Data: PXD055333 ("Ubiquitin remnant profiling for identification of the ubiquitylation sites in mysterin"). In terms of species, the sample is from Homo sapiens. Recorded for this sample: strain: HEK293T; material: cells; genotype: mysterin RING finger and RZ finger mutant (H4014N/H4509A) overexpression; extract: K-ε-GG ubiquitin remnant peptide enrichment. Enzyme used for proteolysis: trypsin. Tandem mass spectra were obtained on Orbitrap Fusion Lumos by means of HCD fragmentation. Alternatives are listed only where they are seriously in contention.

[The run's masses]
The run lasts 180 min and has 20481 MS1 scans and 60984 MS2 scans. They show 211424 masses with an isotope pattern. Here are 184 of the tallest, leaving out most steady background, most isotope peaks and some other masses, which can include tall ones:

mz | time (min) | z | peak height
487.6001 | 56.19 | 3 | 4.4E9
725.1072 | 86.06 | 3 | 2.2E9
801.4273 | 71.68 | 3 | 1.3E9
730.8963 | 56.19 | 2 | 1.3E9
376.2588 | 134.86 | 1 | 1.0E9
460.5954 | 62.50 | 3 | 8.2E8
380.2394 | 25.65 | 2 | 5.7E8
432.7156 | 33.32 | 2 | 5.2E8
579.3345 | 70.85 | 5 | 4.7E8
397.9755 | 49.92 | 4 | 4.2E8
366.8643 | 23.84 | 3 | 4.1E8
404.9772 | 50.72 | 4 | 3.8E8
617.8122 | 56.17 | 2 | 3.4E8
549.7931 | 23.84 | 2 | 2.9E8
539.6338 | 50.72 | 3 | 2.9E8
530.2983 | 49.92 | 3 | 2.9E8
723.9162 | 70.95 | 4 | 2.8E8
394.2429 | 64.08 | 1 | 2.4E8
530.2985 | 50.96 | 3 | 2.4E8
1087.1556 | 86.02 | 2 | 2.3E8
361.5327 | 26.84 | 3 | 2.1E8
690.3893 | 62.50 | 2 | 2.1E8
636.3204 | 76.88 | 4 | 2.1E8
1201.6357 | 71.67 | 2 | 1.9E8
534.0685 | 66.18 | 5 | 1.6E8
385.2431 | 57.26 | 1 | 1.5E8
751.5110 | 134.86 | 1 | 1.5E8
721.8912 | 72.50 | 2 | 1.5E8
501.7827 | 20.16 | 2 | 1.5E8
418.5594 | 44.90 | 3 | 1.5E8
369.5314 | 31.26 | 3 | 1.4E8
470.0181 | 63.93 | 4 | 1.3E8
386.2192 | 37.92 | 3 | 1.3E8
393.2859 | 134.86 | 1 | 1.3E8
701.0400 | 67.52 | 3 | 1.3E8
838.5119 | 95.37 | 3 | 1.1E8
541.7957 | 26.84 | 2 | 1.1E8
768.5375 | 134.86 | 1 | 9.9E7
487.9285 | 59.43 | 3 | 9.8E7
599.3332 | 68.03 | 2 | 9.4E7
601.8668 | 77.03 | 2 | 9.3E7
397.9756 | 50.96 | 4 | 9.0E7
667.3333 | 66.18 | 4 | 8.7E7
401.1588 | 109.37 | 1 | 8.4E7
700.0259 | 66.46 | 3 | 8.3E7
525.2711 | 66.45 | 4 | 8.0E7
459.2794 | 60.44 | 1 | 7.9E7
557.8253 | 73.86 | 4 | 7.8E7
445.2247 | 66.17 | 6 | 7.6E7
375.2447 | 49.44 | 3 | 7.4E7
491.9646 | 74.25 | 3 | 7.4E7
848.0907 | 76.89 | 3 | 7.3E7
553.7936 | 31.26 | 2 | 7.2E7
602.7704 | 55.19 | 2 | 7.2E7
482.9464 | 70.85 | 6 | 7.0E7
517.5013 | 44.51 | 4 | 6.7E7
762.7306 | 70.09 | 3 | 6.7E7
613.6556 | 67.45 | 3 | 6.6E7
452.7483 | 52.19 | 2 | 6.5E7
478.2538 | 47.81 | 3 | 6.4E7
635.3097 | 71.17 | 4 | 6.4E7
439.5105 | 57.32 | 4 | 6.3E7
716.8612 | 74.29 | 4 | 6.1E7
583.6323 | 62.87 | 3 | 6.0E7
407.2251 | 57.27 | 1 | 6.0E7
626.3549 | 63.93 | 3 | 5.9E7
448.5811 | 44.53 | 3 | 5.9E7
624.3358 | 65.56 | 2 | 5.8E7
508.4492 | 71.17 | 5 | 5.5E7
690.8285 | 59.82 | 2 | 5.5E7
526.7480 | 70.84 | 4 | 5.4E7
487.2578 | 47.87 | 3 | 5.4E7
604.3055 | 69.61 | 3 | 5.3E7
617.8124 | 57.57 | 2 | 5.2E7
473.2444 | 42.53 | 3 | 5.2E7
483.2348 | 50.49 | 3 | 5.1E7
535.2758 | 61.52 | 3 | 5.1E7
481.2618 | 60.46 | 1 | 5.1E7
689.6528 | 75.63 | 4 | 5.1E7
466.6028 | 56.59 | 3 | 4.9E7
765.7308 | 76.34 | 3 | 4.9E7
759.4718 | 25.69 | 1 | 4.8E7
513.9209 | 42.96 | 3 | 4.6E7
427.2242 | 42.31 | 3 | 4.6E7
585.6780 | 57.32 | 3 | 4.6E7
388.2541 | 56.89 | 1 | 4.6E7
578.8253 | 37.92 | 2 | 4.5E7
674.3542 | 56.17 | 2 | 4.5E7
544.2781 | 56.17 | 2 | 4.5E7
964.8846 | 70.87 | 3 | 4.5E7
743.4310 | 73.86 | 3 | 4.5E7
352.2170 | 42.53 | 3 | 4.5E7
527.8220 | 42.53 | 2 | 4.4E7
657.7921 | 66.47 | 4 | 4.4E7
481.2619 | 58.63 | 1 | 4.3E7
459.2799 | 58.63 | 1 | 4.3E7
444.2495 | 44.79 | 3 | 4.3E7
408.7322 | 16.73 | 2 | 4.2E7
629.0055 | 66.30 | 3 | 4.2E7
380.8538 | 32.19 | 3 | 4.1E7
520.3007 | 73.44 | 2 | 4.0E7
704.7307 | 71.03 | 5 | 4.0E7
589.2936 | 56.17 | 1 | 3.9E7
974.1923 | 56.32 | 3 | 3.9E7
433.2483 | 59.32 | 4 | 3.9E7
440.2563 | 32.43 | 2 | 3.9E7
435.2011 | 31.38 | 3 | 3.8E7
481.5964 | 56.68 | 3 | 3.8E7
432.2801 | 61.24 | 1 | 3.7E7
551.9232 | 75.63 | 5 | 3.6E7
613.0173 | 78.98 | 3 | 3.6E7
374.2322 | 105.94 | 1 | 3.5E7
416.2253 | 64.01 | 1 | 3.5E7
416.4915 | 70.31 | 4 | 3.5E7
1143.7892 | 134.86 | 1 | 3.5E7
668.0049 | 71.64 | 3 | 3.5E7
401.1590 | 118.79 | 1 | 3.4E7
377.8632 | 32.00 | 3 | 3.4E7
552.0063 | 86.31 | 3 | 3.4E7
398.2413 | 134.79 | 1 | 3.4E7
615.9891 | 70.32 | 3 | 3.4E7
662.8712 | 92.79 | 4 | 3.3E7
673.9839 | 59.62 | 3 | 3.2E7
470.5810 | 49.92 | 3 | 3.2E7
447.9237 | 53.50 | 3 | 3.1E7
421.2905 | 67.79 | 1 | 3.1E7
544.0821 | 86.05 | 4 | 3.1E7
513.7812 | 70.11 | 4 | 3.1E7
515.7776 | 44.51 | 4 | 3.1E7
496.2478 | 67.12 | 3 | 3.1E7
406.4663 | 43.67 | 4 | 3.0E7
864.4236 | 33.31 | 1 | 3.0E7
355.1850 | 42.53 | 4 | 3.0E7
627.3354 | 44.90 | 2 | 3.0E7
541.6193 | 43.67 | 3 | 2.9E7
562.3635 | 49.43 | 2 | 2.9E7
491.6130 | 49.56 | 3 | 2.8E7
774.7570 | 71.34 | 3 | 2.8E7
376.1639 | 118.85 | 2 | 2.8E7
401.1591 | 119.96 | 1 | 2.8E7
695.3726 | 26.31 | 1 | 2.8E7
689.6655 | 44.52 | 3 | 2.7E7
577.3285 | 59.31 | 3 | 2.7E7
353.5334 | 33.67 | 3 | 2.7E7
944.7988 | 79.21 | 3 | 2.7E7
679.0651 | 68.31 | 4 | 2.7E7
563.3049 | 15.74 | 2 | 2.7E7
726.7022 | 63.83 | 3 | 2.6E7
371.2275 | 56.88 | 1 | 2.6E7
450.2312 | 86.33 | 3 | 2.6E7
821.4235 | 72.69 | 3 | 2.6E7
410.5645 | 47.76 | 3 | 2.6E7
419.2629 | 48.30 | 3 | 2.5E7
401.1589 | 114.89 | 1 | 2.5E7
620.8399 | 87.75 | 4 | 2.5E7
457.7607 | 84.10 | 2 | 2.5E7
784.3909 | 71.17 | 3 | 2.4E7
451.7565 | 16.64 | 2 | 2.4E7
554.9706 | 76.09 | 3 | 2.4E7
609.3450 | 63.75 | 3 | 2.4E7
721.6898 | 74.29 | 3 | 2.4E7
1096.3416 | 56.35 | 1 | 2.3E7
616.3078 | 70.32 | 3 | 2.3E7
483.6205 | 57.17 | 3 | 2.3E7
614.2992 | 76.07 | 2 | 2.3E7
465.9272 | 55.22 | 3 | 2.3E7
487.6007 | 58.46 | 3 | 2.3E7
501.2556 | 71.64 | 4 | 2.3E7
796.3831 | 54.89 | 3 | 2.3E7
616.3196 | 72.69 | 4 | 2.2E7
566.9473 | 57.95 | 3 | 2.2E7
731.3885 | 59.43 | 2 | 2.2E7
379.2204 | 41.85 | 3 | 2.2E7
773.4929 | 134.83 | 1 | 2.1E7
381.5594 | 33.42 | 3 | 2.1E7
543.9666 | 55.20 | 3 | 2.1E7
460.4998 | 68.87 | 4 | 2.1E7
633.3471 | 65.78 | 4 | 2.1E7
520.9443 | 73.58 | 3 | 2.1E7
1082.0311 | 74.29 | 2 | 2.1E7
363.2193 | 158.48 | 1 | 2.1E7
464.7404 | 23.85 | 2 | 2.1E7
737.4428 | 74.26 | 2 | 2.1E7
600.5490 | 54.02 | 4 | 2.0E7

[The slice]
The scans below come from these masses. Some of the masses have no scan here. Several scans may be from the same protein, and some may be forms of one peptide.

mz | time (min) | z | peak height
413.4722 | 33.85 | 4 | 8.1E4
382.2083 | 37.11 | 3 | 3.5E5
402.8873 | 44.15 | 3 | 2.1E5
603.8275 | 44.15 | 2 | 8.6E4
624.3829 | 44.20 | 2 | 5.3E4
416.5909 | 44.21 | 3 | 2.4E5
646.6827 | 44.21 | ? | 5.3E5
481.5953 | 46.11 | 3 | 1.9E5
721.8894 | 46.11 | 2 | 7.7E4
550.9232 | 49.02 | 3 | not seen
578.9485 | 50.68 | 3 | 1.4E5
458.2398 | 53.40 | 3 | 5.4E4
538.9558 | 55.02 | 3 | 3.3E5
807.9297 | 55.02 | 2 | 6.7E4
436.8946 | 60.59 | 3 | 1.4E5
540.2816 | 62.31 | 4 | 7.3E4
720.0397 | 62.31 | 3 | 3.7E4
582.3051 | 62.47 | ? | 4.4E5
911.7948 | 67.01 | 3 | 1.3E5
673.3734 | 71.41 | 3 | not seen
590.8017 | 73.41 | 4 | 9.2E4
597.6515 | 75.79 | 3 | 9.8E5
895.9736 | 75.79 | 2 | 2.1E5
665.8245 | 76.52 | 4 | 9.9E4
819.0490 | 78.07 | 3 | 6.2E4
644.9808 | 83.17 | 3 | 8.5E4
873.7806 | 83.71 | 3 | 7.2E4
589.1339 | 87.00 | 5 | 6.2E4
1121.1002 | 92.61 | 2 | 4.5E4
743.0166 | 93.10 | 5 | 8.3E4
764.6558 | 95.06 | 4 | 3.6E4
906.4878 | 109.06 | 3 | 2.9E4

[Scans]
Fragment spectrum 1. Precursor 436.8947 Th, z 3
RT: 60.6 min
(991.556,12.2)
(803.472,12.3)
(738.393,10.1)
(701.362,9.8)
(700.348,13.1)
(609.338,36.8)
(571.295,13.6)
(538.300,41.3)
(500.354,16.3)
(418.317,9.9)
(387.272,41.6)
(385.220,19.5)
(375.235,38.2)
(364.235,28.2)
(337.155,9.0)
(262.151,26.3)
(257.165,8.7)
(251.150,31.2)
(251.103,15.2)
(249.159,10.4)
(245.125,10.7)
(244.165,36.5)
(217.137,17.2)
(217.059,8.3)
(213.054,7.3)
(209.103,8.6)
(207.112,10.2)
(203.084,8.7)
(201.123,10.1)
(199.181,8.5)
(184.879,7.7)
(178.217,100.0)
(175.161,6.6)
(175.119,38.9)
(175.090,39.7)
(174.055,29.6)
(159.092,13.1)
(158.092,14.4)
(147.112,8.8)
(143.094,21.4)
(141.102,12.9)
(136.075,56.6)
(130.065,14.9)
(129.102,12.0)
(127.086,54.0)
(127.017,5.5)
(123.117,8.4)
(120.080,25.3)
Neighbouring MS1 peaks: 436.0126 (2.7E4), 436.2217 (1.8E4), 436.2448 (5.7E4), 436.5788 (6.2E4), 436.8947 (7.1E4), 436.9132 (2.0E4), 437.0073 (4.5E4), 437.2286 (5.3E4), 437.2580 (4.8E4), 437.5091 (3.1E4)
Best hit: K[GG]AAWEAYLSR (0.99)
From: Uridine 5'-monophosphate synthase (UMPS, P11172)
Fragment matches: Y immonium 136.075, y1-NH3 158.092, W immonium 159.092, y1 175.119, y2-NH3 245.125, y2 262.151, y3 375.235, b3 385.220, y4 538.300, b4 571.295, y5 609.338, b5 700.348

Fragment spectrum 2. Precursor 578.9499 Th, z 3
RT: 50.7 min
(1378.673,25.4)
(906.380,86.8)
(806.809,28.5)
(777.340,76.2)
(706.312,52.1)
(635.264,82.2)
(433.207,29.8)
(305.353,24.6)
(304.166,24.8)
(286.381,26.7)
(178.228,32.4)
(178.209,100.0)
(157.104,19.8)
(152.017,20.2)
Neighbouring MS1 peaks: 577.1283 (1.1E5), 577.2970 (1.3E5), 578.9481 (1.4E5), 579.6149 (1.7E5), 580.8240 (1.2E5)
Best hit: IC[Carbamidomethyl]K[GG]TIVEAASDEER (0.90)
From: Histone PARylation factor 1 (HPF1, Q9NWY4)
Fragment matches: y2 304.166, y3 433.207, y5 635.264, y6 706.312, y7 777.340, y8 906.380

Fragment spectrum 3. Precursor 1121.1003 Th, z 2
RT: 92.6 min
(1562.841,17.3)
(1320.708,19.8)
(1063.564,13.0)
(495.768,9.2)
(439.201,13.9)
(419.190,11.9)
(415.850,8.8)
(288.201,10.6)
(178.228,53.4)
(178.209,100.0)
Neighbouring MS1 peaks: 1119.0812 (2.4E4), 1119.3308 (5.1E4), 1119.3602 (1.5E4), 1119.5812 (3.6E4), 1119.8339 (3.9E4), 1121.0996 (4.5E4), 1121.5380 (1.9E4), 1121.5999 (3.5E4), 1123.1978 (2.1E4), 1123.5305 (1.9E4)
Best hit: FGDFVLK[GG]SGLSSPIYIDLR (0.60)
From: Uridine 5'-monophosphate synthase (UMPS, P11172), if the peptide is right
Fragment matches: y2 288.201, internal GDFV 419.190, y9 1063.564, y12 1320.708, b14 1562.841

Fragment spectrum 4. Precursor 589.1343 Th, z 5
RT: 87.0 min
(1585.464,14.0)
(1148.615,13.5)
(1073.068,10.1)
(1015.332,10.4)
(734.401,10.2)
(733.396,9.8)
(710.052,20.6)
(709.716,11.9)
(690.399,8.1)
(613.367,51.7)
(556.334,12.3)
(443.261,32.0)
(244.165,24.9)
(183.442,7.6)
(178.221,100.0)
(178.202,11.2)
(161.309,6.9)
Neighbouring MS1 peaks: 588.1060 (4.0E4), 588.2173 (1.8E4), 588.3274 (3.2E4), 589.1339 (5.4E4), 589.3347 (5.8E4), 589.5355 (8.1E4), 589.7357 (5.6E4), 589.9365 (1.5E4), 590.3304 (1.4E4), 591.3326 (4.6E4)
Best hit: EIK[GG]EVIELPVKHPELFEALGIAQPK (0.45) / EIKEVIELPVK[GG]HPELFEALGIAQPK (0.15)
From: 26S proteasome regulatory subunit 8 (PSMC5, P62195), if the peptide is right
Fragment matches, assuming the first: y2 244.165, y4 443.261, y5 556.334, y6 613.367, b17²⁺ 1073.068, b9-NH3 1148.615

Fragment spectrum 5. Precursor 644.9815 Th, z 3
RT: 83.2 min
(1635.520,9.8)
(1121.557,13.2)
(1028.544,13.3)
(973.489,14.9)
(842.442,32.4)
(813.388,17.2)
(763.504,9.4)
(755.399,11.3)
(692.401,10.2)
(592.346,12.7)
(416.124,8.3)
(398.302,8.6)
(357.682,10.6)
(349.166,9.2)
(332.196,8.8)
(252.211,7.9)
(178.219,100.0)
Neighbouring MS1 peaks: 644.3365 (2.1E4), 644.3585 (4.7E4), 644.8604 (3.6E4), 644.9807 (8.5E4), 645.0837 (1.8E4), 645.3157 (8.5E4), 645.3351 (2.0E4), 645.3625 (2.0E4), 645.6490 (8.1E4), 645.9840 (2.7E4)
Best hit: DGK[GG]NNVAFMSYFLQGK (0.90)
From: Coatomer subunit beta' (COPB2, P35606)
Fragment matches: y3 332.196, y5 592.346, y6 755.399, b7 813.388, y7 842.442, y8 973.489

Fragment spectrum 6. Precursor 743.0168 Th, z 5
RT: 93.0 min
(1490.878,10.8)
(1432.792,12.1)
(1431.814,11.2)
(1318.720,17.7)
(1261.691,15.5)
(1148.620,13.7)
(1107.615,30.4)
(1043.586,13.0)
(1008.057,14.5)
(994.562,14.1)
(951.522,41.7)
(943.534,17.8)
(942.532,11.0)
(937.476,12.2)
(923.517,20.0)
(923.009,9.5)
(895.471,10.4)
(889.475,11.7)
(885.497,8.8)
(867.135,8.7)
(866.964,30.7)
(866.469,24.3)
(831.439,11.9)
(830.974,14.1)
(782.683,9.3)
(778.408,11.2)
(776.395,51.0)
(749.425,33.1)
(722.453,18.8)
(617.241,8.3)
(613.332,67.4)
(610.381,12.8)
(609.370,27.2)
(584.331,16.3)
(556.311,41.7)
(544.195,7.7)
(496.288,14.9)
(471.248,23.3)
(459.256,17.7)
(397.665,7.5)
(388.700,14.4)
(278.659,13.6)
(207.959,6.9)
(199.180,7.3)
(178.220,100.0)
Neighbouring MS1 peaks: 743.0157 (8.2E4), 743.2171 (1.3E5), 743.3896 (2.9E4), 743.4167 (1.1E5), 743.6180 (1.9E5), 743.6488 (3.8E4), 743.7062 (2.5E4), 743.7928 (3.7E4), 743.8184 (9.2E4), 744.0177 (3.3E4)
Best hit: EVIELPVKHPELFEALGIAQPK[GG]GVLLYGPPGTGK (0.90)
From: 26S proteasome regulatory subunit 8 (PSMC5, P62195)
Fragment matches: y6²⁺ 278.659, y8²⁺ 388.700, y5 459.256, b4 471.248, internal PK[GG]GV 496.288, y6 556.311, b5 584.331, internal PK[GG]GVL 609.370, y7 613.332, internal PK[GG]GVLL 722.453, y14²⁺ 749.425, y8 776.395, b15²⁺ 866.469, b15²⁺ isotope 866.964, y9 889.475, b16²⁺ 923.009, b16²⁺ isotope 923.517, b17²⁺ 951.522, b18²⁺ 1008.057, b19²⁺ 1043.586, b20²⁺ 1107.615

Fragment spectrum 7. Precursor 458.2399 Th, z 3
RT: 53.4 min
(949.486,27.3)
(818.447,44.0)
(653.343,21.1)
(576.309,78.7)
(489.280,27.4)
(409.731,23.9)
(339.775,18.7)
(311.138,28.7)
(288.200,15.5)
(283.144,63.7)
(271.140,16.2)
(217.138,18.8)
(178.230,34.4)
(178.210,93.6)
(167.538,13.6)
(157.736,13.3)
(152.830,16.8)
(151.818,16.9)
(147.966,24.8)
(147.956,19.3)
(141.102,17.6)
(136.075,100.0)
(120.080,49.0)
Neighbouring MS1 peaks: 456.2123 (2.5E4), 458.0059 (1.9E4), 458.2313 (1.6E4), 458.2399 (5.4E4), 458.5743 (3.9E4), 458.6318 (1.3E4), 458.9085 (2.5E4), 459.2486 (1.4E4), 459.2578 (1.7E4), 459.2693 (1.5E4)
Best hit: YFIMK[GG]SSNLR (0.99)
From: 3'-5' RNA helicase YTHDC2 (YTHDC2, Q9H6S0)
Fragment matches: F immonium 120.080, Y immonium 136.075, a2 283.144, y2 288.200, b2 311.138, y6²⁺ 409.731, y4 489.280, y5 576.309, y6 818.447, y7 949.486

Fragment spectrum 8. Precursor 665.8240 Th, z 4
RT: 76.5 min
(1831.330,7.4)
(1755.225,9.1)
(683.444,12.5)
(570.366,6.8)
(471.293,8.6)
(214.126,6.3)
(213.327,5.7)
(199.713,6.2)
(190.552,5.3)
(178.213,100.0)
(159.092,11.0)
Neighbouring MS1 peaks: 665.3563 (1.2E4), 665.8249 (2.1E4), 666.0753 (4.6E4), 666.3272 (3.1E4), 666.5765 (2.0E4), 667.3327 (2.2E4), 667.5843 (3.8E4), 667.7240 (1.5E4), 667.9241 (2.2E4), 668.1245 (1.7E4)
Best hit: WSC[Carbamidomethyl]SQVFEGHTHYVMQIVINPK (0.60)
From: Coatomer subunit beta' (COPB2, P35606), if the peptide is right
Fragment matches: W immonium 159.092, y4 471.293, y5 570.366, y6 683.444

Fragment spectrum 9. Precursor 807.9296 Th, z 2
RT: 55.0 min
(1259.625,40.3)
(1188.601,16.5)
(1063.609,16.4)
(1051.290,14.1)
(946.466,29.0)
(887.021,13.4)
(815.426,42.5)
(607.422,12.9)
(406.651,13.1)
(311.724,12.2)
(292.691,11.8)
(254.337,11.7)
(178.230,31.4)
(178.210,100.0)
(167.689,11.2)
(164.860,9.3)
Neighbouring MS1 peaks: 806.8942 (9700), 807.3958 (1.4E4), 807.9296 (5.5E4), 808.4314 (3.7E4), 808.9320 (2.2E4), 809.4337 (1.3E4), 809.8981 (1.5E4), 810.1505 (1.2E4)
Best hit: K[GG]IAELMPGASGAEVK (0.90)
From: 26S proteasome regulatory subunit 8 (PSMC5, P62195)
Fragment matches: y9 815.426, y10 946.466, y12 1188.601, y13 1259.625

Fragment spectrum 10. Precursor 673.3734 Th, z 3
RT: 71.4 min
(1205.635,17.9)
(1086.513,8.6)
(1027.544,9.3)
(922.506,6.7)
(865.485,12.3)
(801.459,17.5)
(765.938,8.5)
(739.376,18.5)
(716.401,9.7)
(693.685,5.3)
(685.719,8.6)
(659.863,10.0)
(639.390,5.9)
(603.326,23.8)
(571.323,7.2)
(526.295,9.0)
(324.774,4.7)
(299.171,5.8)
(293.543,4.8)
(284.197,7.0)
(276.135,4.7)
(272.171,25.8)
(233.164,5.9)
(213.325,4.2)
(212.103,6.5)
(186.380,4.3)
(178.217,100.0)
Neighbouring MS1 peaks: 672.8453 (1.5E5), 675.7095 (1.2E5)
Best hit: HLHFTLVK[GG]DRNVATPR (0.60)
From: Glycogen phosphorylase, brain form (PYGB, P11216) (or a close relative), if the peptide is right
Fragment matches: y2 272.171, y5-NH3 526.295, b9²⁺ 603.326, b15²⁺ 922.506, b9 1205.635

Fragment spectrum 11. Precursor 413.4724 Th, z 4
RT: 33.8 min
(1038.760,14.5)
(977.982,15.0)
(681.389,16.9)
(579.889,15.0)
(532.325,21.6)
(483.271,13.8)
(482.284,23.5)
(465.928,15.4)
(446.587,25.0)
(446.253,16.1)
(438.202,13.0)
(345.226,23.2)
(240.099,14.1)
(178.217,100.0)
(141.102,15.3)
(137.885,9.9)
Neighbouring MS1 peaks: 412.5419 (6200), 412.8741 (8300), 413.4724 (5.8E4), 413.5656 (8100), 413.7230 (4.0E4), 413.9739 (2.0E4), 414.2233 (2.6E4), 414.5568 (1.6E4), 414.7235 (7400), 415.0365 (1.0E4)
Best hit: EQGGKDK[GG]LQAHGIR (0.50) / EQGGK[GG]DKLQAHGIR (0.40)
From: Uridine 5'-monophosphate synthase (UMPS, P11172)
Fragment matches, assuming the first: b2-H2O 240.099, y3 345.226, y11³⁺ 446.253, y11³⁺ isotope 446.587, y4 482.284, y6 681.389

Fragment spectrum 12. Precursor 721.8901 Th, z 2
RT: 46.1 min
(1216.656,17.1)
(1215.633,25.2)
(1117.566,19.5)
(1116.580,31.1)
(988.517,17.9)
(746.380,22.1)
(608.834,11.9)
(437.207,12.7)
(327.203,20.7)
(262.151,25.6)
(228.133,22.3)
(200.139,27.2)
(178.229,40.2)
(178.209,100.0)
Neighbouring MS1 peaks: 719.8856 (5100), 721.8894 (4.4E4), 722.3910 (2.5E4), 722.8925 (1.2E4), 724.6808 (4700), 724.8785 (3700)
Best hit: NLVQK[GG]AQLGDSR (0.90)
From: AP-4 complex accessory subunit RUSC1 (RUSC1, Q9BVN2)
Fragment matches: a2 200.139, b2 228.133, y2 262.151, b3 327.203, y7 746.380, y8 988.517, y9 1116.580, y10 1215.633

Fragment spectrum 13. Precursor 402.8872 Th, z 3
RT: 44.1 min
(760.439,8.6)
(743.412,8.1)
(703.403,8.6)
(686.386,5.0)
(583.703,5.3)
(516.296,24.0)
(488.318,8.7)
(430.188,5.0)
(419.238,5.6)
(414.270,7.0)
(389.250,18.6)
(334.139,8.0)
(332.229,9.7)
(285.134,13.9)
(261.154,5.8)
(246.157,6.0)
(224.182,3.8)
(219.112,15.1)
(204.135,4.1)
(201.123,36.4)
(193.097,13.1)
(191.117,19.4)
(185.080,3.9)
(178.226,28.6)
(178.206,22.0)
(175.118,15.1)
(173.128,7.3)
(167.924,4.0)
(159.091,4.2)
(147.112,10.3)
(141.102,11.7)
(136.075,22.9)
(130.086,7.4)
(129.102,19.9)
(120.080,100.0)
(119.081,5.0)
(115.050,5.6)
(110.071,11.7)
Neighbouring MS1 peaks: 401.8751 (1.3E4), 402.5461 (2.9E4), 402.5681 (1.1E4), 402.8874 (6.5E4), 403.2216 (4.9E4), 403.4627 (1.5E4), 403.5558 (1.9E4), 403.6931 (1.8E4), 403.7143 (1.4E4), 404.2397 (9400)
Best hit: FADIGNTVK[GG]K (0.99)
From: Uridine 5'-monophosphate synthase (UMPS, P11172)
Fragment matches: F immonium 120.080, y1-H2O 129.102, y1-NH3 130.086, y1 147.112, internal TV-CO 173.128, a2 191.117, internal TV 201.123, b2 219.112, b3 334.139, y2 389.250, y3 488.318, y5-NH3 686.386, y5 703.403

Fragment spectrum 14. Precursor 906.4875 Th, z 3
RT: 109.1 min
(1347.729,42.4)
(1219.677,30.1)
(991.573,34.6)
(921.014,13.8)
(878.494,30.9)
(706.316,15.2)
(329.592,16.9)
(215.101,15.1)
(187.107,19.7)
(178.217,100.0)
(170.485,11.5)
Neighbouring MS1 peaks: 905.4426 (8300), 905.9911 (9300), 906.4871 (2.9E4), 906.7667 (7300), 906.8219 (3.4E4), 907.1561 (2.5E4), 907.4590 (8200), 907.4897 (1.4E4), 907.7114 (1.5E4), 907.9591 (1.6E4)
Best hit: DVIEQLQTTQTIQDILSNFK[GG]LR (0.60)
From: TAF5-like RNA polymerase II p300/CBP-associated factor-associated factor 65 kDa subunit 5L (TAF5L, O75529), if the peptide is right
Fragment matches: a2 187.107, b2 215.101, y6 878.494, y7 991.573, y9 1219.677, y10 1347.729

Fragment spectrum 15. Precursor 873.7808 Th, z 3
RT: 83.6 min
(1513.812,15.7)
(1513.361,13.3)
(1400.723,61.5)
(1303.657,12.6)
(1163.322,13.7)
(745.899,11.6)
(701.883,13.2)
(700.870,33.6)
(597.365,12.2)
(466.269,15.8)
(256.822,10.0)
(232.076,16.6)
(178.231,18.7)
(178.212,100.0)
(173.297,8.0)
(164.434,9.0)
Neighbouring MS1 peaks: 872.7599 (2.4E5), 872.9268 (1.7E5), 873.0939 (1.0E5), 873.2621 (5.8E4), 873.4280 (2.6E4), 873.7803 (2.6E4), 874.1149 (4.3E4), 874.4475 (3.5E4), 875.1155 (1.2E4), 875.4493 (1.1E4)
Best hit: AC[Carbamidomethyl]LDYPVTSVLPPASLC[Carbamidomethyl]K[GG]LSSAR (0.60)
From: Pituitary tumor-transforming gene 1 protein-interacting protein (PTTG1IP, P53801), if the peptide is right
Fragment matches: b2 232.076, y12²⁺ 700.870, y11 1303.657, y12 1400.723, y13 1513.812

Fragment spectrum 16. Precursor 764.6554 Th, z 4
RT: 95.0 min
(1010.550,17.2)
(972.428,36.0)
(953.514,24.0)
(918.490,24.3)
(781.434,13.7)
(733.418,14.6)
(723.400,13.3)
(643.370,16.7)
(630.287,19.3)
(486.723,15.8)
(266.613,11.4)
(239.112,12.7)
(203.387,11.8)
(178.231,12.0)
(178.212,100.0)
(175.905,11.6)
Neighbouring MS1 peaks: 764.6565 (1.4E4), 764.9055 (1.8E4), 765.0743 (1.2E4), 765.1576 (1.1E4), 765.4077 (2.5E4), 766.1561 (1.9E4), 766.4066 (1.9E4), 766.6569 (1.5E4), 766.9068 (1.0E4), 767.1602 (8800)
Best hit: QYEGGIFK[GG]IASWADLVNAHVVPGSGVVK (0.60)
From: Uridine 5'-monophosphate synthase (UMPS, P11172), if the peptide is right
Fragment matches: b6-H2O 630.287, y7 643.370, y16²⁺ 781.434, y19²⁺ 953.514

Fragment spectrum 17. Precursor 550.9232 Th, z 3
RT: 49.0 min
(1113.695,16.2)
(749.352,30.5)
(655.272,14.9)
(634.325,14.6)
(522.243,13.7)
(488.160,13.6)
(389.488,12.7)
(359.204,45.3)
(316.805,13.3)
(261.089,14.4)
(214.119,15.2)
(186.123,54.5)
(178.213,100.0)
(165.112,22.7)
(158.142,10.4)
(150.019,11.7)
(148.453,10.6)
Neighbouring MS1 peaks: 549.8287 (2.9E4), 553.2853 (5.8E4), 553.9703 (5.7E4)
Best hit: NVMEEGK[GG]DFQPSR (0.90)
From: Coatomer subunit beta' (COPB2, P35606)
Fragment matches: a2 186.123, b2 214.119, y3 359.204, y5 634.325, y6 749.352

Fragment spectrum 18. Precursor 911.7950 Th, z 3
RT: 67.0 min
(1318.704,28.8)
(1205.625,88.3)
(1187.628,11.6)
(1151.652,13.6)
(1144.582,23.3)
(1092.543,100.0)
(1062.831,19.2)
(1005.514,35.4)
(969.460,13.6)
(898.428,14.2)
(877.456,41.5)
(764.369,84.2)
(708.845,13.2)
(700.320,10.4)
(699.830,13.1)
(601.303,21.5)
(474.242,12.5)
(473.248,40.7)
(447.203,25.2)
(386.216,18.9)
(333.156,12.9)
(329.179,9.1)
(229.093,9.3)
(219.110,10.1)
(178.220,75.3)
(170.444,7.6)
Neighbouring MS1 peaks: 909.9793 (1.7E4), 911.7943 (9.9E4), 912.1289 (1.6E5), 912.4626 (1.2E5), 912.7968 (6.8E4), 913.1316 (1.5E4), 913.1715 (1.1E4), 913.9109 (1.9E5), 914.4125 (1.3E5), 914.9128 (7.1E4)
Best hit: FANNPSQK[GG]TNQAILSQLYQSPNR (0.99)
From: ELAV-like protein 2 (ELAVL2, Q12926)
Fragment matches: b2 219.110, internal NN 229.093, b3 333.156, y3 386.216, b4 447.203, y4 473.248, y5 601.303, b12-NH3²⁺ 699.830, y6 764.369, y7 877.456, y8 1005.514, y9 1092.543, y10-H2O 1187.628, y10 1205.625, y11 1318.704

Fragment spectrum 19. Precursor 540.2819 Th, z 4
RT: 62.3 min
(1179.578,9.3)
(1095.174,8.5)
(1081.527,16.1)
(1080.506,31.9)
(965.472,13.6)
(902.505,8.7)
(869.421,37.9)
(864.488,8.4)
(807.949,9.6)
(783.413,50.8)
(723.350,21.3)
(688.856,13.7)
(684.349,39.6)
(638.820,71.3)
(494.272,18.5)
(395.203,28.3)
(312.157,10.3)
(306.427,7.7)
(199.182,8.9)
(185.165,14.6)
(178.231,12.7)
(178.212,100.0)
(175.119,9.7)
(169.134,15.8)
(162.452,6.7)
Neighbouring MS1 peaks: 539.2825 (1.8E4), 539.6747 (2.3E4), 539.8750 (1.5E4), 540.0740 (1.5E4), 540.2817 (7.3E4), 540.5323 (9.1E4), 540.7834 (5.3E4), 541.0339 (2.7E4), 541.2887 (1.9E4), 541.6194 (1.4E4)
Best hit: TFHGAGLVVPVDK[GG]NDVGYR (0.99)
From: Histone PARylation factor 1 (HPF1, Q9NWY4)
Fragment matches: y1 175.119, internal PVD 312.157, y3 395.203, y4 494.272, y10²⁺ 638.820, b7 684.349, y6 723.350, b8 783.413, b9-H2O 864.488, y7 965.472, y8 1080.506, y9 1179.578

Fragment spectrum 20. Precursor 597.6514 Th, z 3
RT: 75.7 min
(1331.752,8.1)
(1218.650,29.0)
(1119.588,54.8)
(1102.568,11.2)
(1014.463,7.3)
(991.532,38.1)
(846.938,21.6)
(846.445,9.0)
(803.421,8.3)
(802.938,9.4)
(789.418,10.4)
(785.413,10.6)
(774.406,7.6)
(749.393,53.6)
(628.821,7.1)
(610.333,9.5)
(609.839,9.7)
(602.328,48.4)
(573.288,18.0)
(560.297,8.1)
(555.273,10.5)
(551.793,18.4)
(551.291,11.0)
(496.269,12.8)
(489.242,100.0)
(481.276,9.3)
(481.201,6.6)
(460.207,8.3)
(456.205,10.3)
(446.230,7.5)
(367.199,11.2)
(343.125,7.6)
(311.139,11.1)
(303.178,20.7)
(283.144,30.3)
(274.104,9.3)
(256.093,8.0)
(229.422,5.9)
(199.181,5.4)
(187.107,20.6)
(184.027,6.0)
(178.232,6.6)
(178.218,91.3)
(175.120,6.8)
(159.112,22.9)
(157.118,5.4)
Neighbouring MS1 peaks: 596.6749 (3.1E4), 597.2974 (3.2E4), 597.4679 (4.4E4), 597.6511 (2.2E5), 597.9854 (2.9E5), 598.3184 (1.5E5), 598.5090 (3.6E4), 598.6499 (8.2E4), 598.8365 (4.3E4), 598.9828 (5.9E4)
Best hit: VSGSELVQK[GG]FIGEGAR (0.99)
From: 26S proteasome regulatory subunit 8 (PSMC5, P62195)
Fragment matches: a2 159.112, y1 175.120, b2 187.107, internal GSE-H2O 256.093, internal GSE 274.104, y3 303.178, b5 460.207, y5 489.242, y8²⁺ 496.269, y9-H2O²⁺ 551.291, y9-NH3²⁺ 551.793, b6-H2O 555.273, y9²⁺ 560.297, b6 573.288, y6 602.328, y10²⁺ 609.839, y7 749.393, y13²⁺ 774.406, y14²⁺ 802.938, y15²⁺ 846.445, y8 991.532, y9-NH3 1102.568, y9 1119.588, y10 1218.650, y11 1331.752

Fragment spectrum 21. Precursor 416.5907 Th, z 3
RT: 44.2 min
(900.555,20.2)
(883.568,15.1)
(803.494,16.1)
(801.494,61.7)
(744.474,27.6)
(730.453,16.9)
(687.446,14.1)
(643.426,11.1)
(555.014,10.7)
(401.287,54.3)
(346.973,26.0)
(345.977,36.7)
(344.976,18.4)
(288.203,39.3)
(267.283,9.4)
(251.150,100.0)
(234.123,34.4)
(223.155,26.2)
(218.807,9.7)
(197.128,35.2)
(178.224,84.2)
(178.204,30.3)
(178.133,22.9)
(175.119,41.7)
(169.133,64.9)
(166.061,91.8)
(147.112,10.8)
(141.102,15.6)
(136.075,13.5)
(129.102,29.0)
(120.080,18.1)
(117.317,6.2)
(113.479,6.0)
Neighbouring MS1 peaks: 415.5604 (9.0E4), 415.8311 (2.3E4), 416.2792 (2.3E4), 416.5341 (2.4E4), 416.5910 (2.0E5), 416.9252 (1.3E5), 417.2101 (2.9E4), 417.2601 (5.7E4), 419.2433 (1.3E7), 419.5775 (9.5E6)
Best hit: IHPVASK[GG]LLR (0.99)
From: Uridine 5'-monophosphate synthase (UMPS, P11172)
Fragment matches: y1 175.119, a2 223.155, b2 251.150, y2 288.203, y3 401.287, y4 643.426, y5 730.453, y6 801.494, y7 900.555

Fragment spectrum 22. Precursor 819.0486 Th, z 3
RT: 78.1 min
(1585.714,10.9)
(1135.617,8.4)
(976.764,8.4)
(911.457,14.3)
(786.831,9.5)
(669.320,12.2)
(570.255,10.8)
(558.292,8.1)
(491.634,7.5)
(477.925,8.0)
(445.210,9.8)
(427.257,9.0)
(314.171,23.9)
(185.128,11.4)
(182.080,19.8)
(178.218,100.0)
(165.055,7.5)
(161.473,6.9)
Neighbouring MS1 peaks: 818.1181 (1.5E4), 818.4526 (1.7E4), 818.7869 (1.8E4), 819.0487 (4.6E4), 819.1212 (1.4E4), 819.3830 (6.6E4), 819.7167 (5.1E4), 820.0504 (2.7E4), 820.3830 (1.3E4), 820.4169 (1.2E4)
Best hit: IAELMPGASGAEVK[GG]GVC[Carbamidomethyl]TEAGMY (0.90)
From: 26S proteasome regulatory subunit 8 (PSMC5, P62195)
Fragment matches: y1 182.080, b2 185.128, b3 314.171, b4 427.257, internal AELM 445.210, b5 558.292, y14 1585.714

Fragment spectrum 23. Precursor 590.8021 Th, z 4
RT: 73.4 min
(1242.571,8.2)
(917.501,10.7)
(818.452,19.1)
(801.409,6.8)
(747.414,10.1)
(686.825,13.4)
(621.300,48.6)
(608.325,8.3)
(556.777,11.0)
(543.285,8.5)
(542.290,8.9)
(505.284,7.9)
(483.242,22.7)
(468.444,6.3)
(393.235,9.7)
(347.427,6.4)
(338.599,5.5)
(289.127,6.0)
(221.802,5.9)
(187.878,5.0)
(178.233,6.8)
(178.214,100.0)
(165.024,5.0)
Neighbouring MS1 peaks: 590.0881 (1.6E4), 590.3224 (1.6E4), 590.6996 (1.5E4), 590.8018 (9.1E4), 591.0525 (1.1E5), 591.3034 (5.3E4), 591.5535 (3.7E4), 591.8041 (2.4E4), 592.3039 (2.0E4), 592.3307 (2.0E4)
Best hit: RVHVTQEDFEMAVAK[GG]VMQK (0.90)
From: 26S proteasome regulatory subunit 8 (PSMC5, P62195)
Fragment matches: b3 393.235, b8²⁺ 483.242, y4 505.284, b9²⁺ 556.777, b10²⁺ 621.300, b11²⁺ 686.825, y5 747.414, y6 818.452

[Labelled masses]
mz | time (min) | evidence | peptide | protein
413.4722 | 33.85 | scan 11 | EQGGKDK[GG]LQAHGIR (site uncertain) | UMPS
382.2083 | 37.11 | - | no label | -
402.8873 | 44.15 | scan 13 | FADIGNTVK[GG]K | UMPS
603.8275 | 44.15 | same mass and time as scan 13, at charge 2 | FADIGNTVK[GG]K | UMPS
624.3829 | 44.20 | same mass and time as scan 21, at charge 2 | IHPVASK[GG]LLR | UMPS
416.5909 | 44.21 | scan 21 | IHPVASK[GG]LLR | UMPS
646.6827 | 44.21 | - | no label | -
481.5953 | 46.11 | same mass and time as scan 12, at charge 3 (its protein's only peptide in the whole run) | NLVQK[GG]AQLGDSR | RUSC1 (rests on one peptide)
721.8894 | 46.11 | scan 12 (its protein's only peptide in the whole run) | NLVQK[GG]AQLGDSR | RUSC1 (rests on one peptide)
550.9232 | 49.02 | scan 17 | NVMEEGK[GG]DFQPSR | COPB2
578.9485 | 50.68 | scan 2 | IC[Carbamidomethyl]K[GG]TIVEAASDEER | HPF1
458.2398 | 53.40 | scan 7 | YFIMK[GG]SSNLR | YTHDC2
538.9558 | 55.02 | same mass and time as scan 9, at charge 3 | K[GG]IAELMPGASGAEVK | PSMC5
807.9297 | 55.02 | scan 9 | K[GG]IAELMPGASGAEVK | PSMC5
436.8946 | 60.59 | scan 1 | K[GG]AAWEAYLSR | UMPS
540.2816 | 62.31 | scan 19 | TFHGAGLVVPVDK[GG]NDVGYR | HPF1
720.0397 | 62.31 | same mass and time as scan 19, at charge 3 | TFHGAGLVVPVDK[GG]NDVGYR | HPF1
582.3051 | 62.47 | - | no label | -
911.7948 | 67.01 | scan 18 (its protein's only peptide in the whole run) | FANNPSQK[GG]TNQAILSQLYQSPNR | ELAVL2 (rests on one peptide)
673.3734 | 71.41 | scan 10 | HLHFTLVK[GG]DRNVATPR (uncertain) | PYGB (or a close relative), if the peptide is right
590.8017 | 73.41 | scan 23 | RVHVTQEDFEMAVAK[GG]VMQK | PSMC5
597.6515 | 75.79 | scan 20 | VSGSELVQK[GG]FIGEGAR | PSMC5
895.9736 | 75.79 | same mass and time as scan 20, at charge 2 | VSGSELVQK[GG]FIGEGAR | PSMC5
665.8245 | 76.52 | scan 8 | WSC[Carbamidomethyl]SQVFEGHTHYVMQIVINPK (uncertain) | COPB2, if the peptide is right
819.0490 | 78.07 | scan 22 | IAELMPGASGAEVK[GG]GVC[Carbamidomethyl]TEAGMY | PSMC5
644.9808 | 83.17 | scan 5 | DGK[GG]NNVAFMSYFLQGK | COPB2
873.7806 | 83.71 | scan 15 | AC[Carbamidomethyl]LDYPVTSVLPPASLC[Carbamidomethyl]K[GG]LSSAR (uncertain) | PTTG1IP, if the peptide is right
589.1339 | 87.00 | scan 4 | EIK[GG]EVIELPVKHPELFEALGIAQPK (only a guess) | PSMC5, if the peptide is right
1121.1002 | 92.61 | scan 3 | FGDFVLK[GG]SGLSSPIYIDLR (uncertain) | UMPS, if the peptide is right
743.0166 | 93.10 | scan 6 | EVIELPVKHPELFEALGIAQPK[GG]GVLLYGPPGTGK | PSMC5
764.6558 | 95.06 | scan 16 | QYEGGIFK[GG]IASWADLVNAHVVPGSGVVK (uncertain) | UMPS, if the peptide is right
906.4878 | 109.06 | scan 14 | DVIEQLQTTQTIQDILSNFK[GG]LR (uncertain) | TAF5L, if the peptide is right

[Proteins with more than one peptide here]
- Scans 1, 11, 13 and 21: 4 peptides of Uridine 5'-monophosphate synthase (UMPS, P11172). These scans cover residues 156-169, 236-245, 315-324 and 468-477 of its 480 residues. Scans 3 and 16 may belong here too.
- Scans 2 and 19: 2 peptides of Histone PARylation factor 1 (HPF1, Q9NWY4). These scans cover residues 221-239 and 251-264 of its 346 residues.
- Scans 5 and 17: 2 peptides of Coatomer subunit beta' (COPB2, P35606). These scans cover residues 722-737 and 834-846 of its 906 residues. Scan 8 may belong here too.
- Scans 6, 9, 20, 22 and 23: 5 peptides of 26S proteasome regulatory subunit 8 (PSMC5, P62195). These scans cover residues 163-196, 214-229, 346-369 and 375-393 of its 406 residues. Scan 4 may belong here too.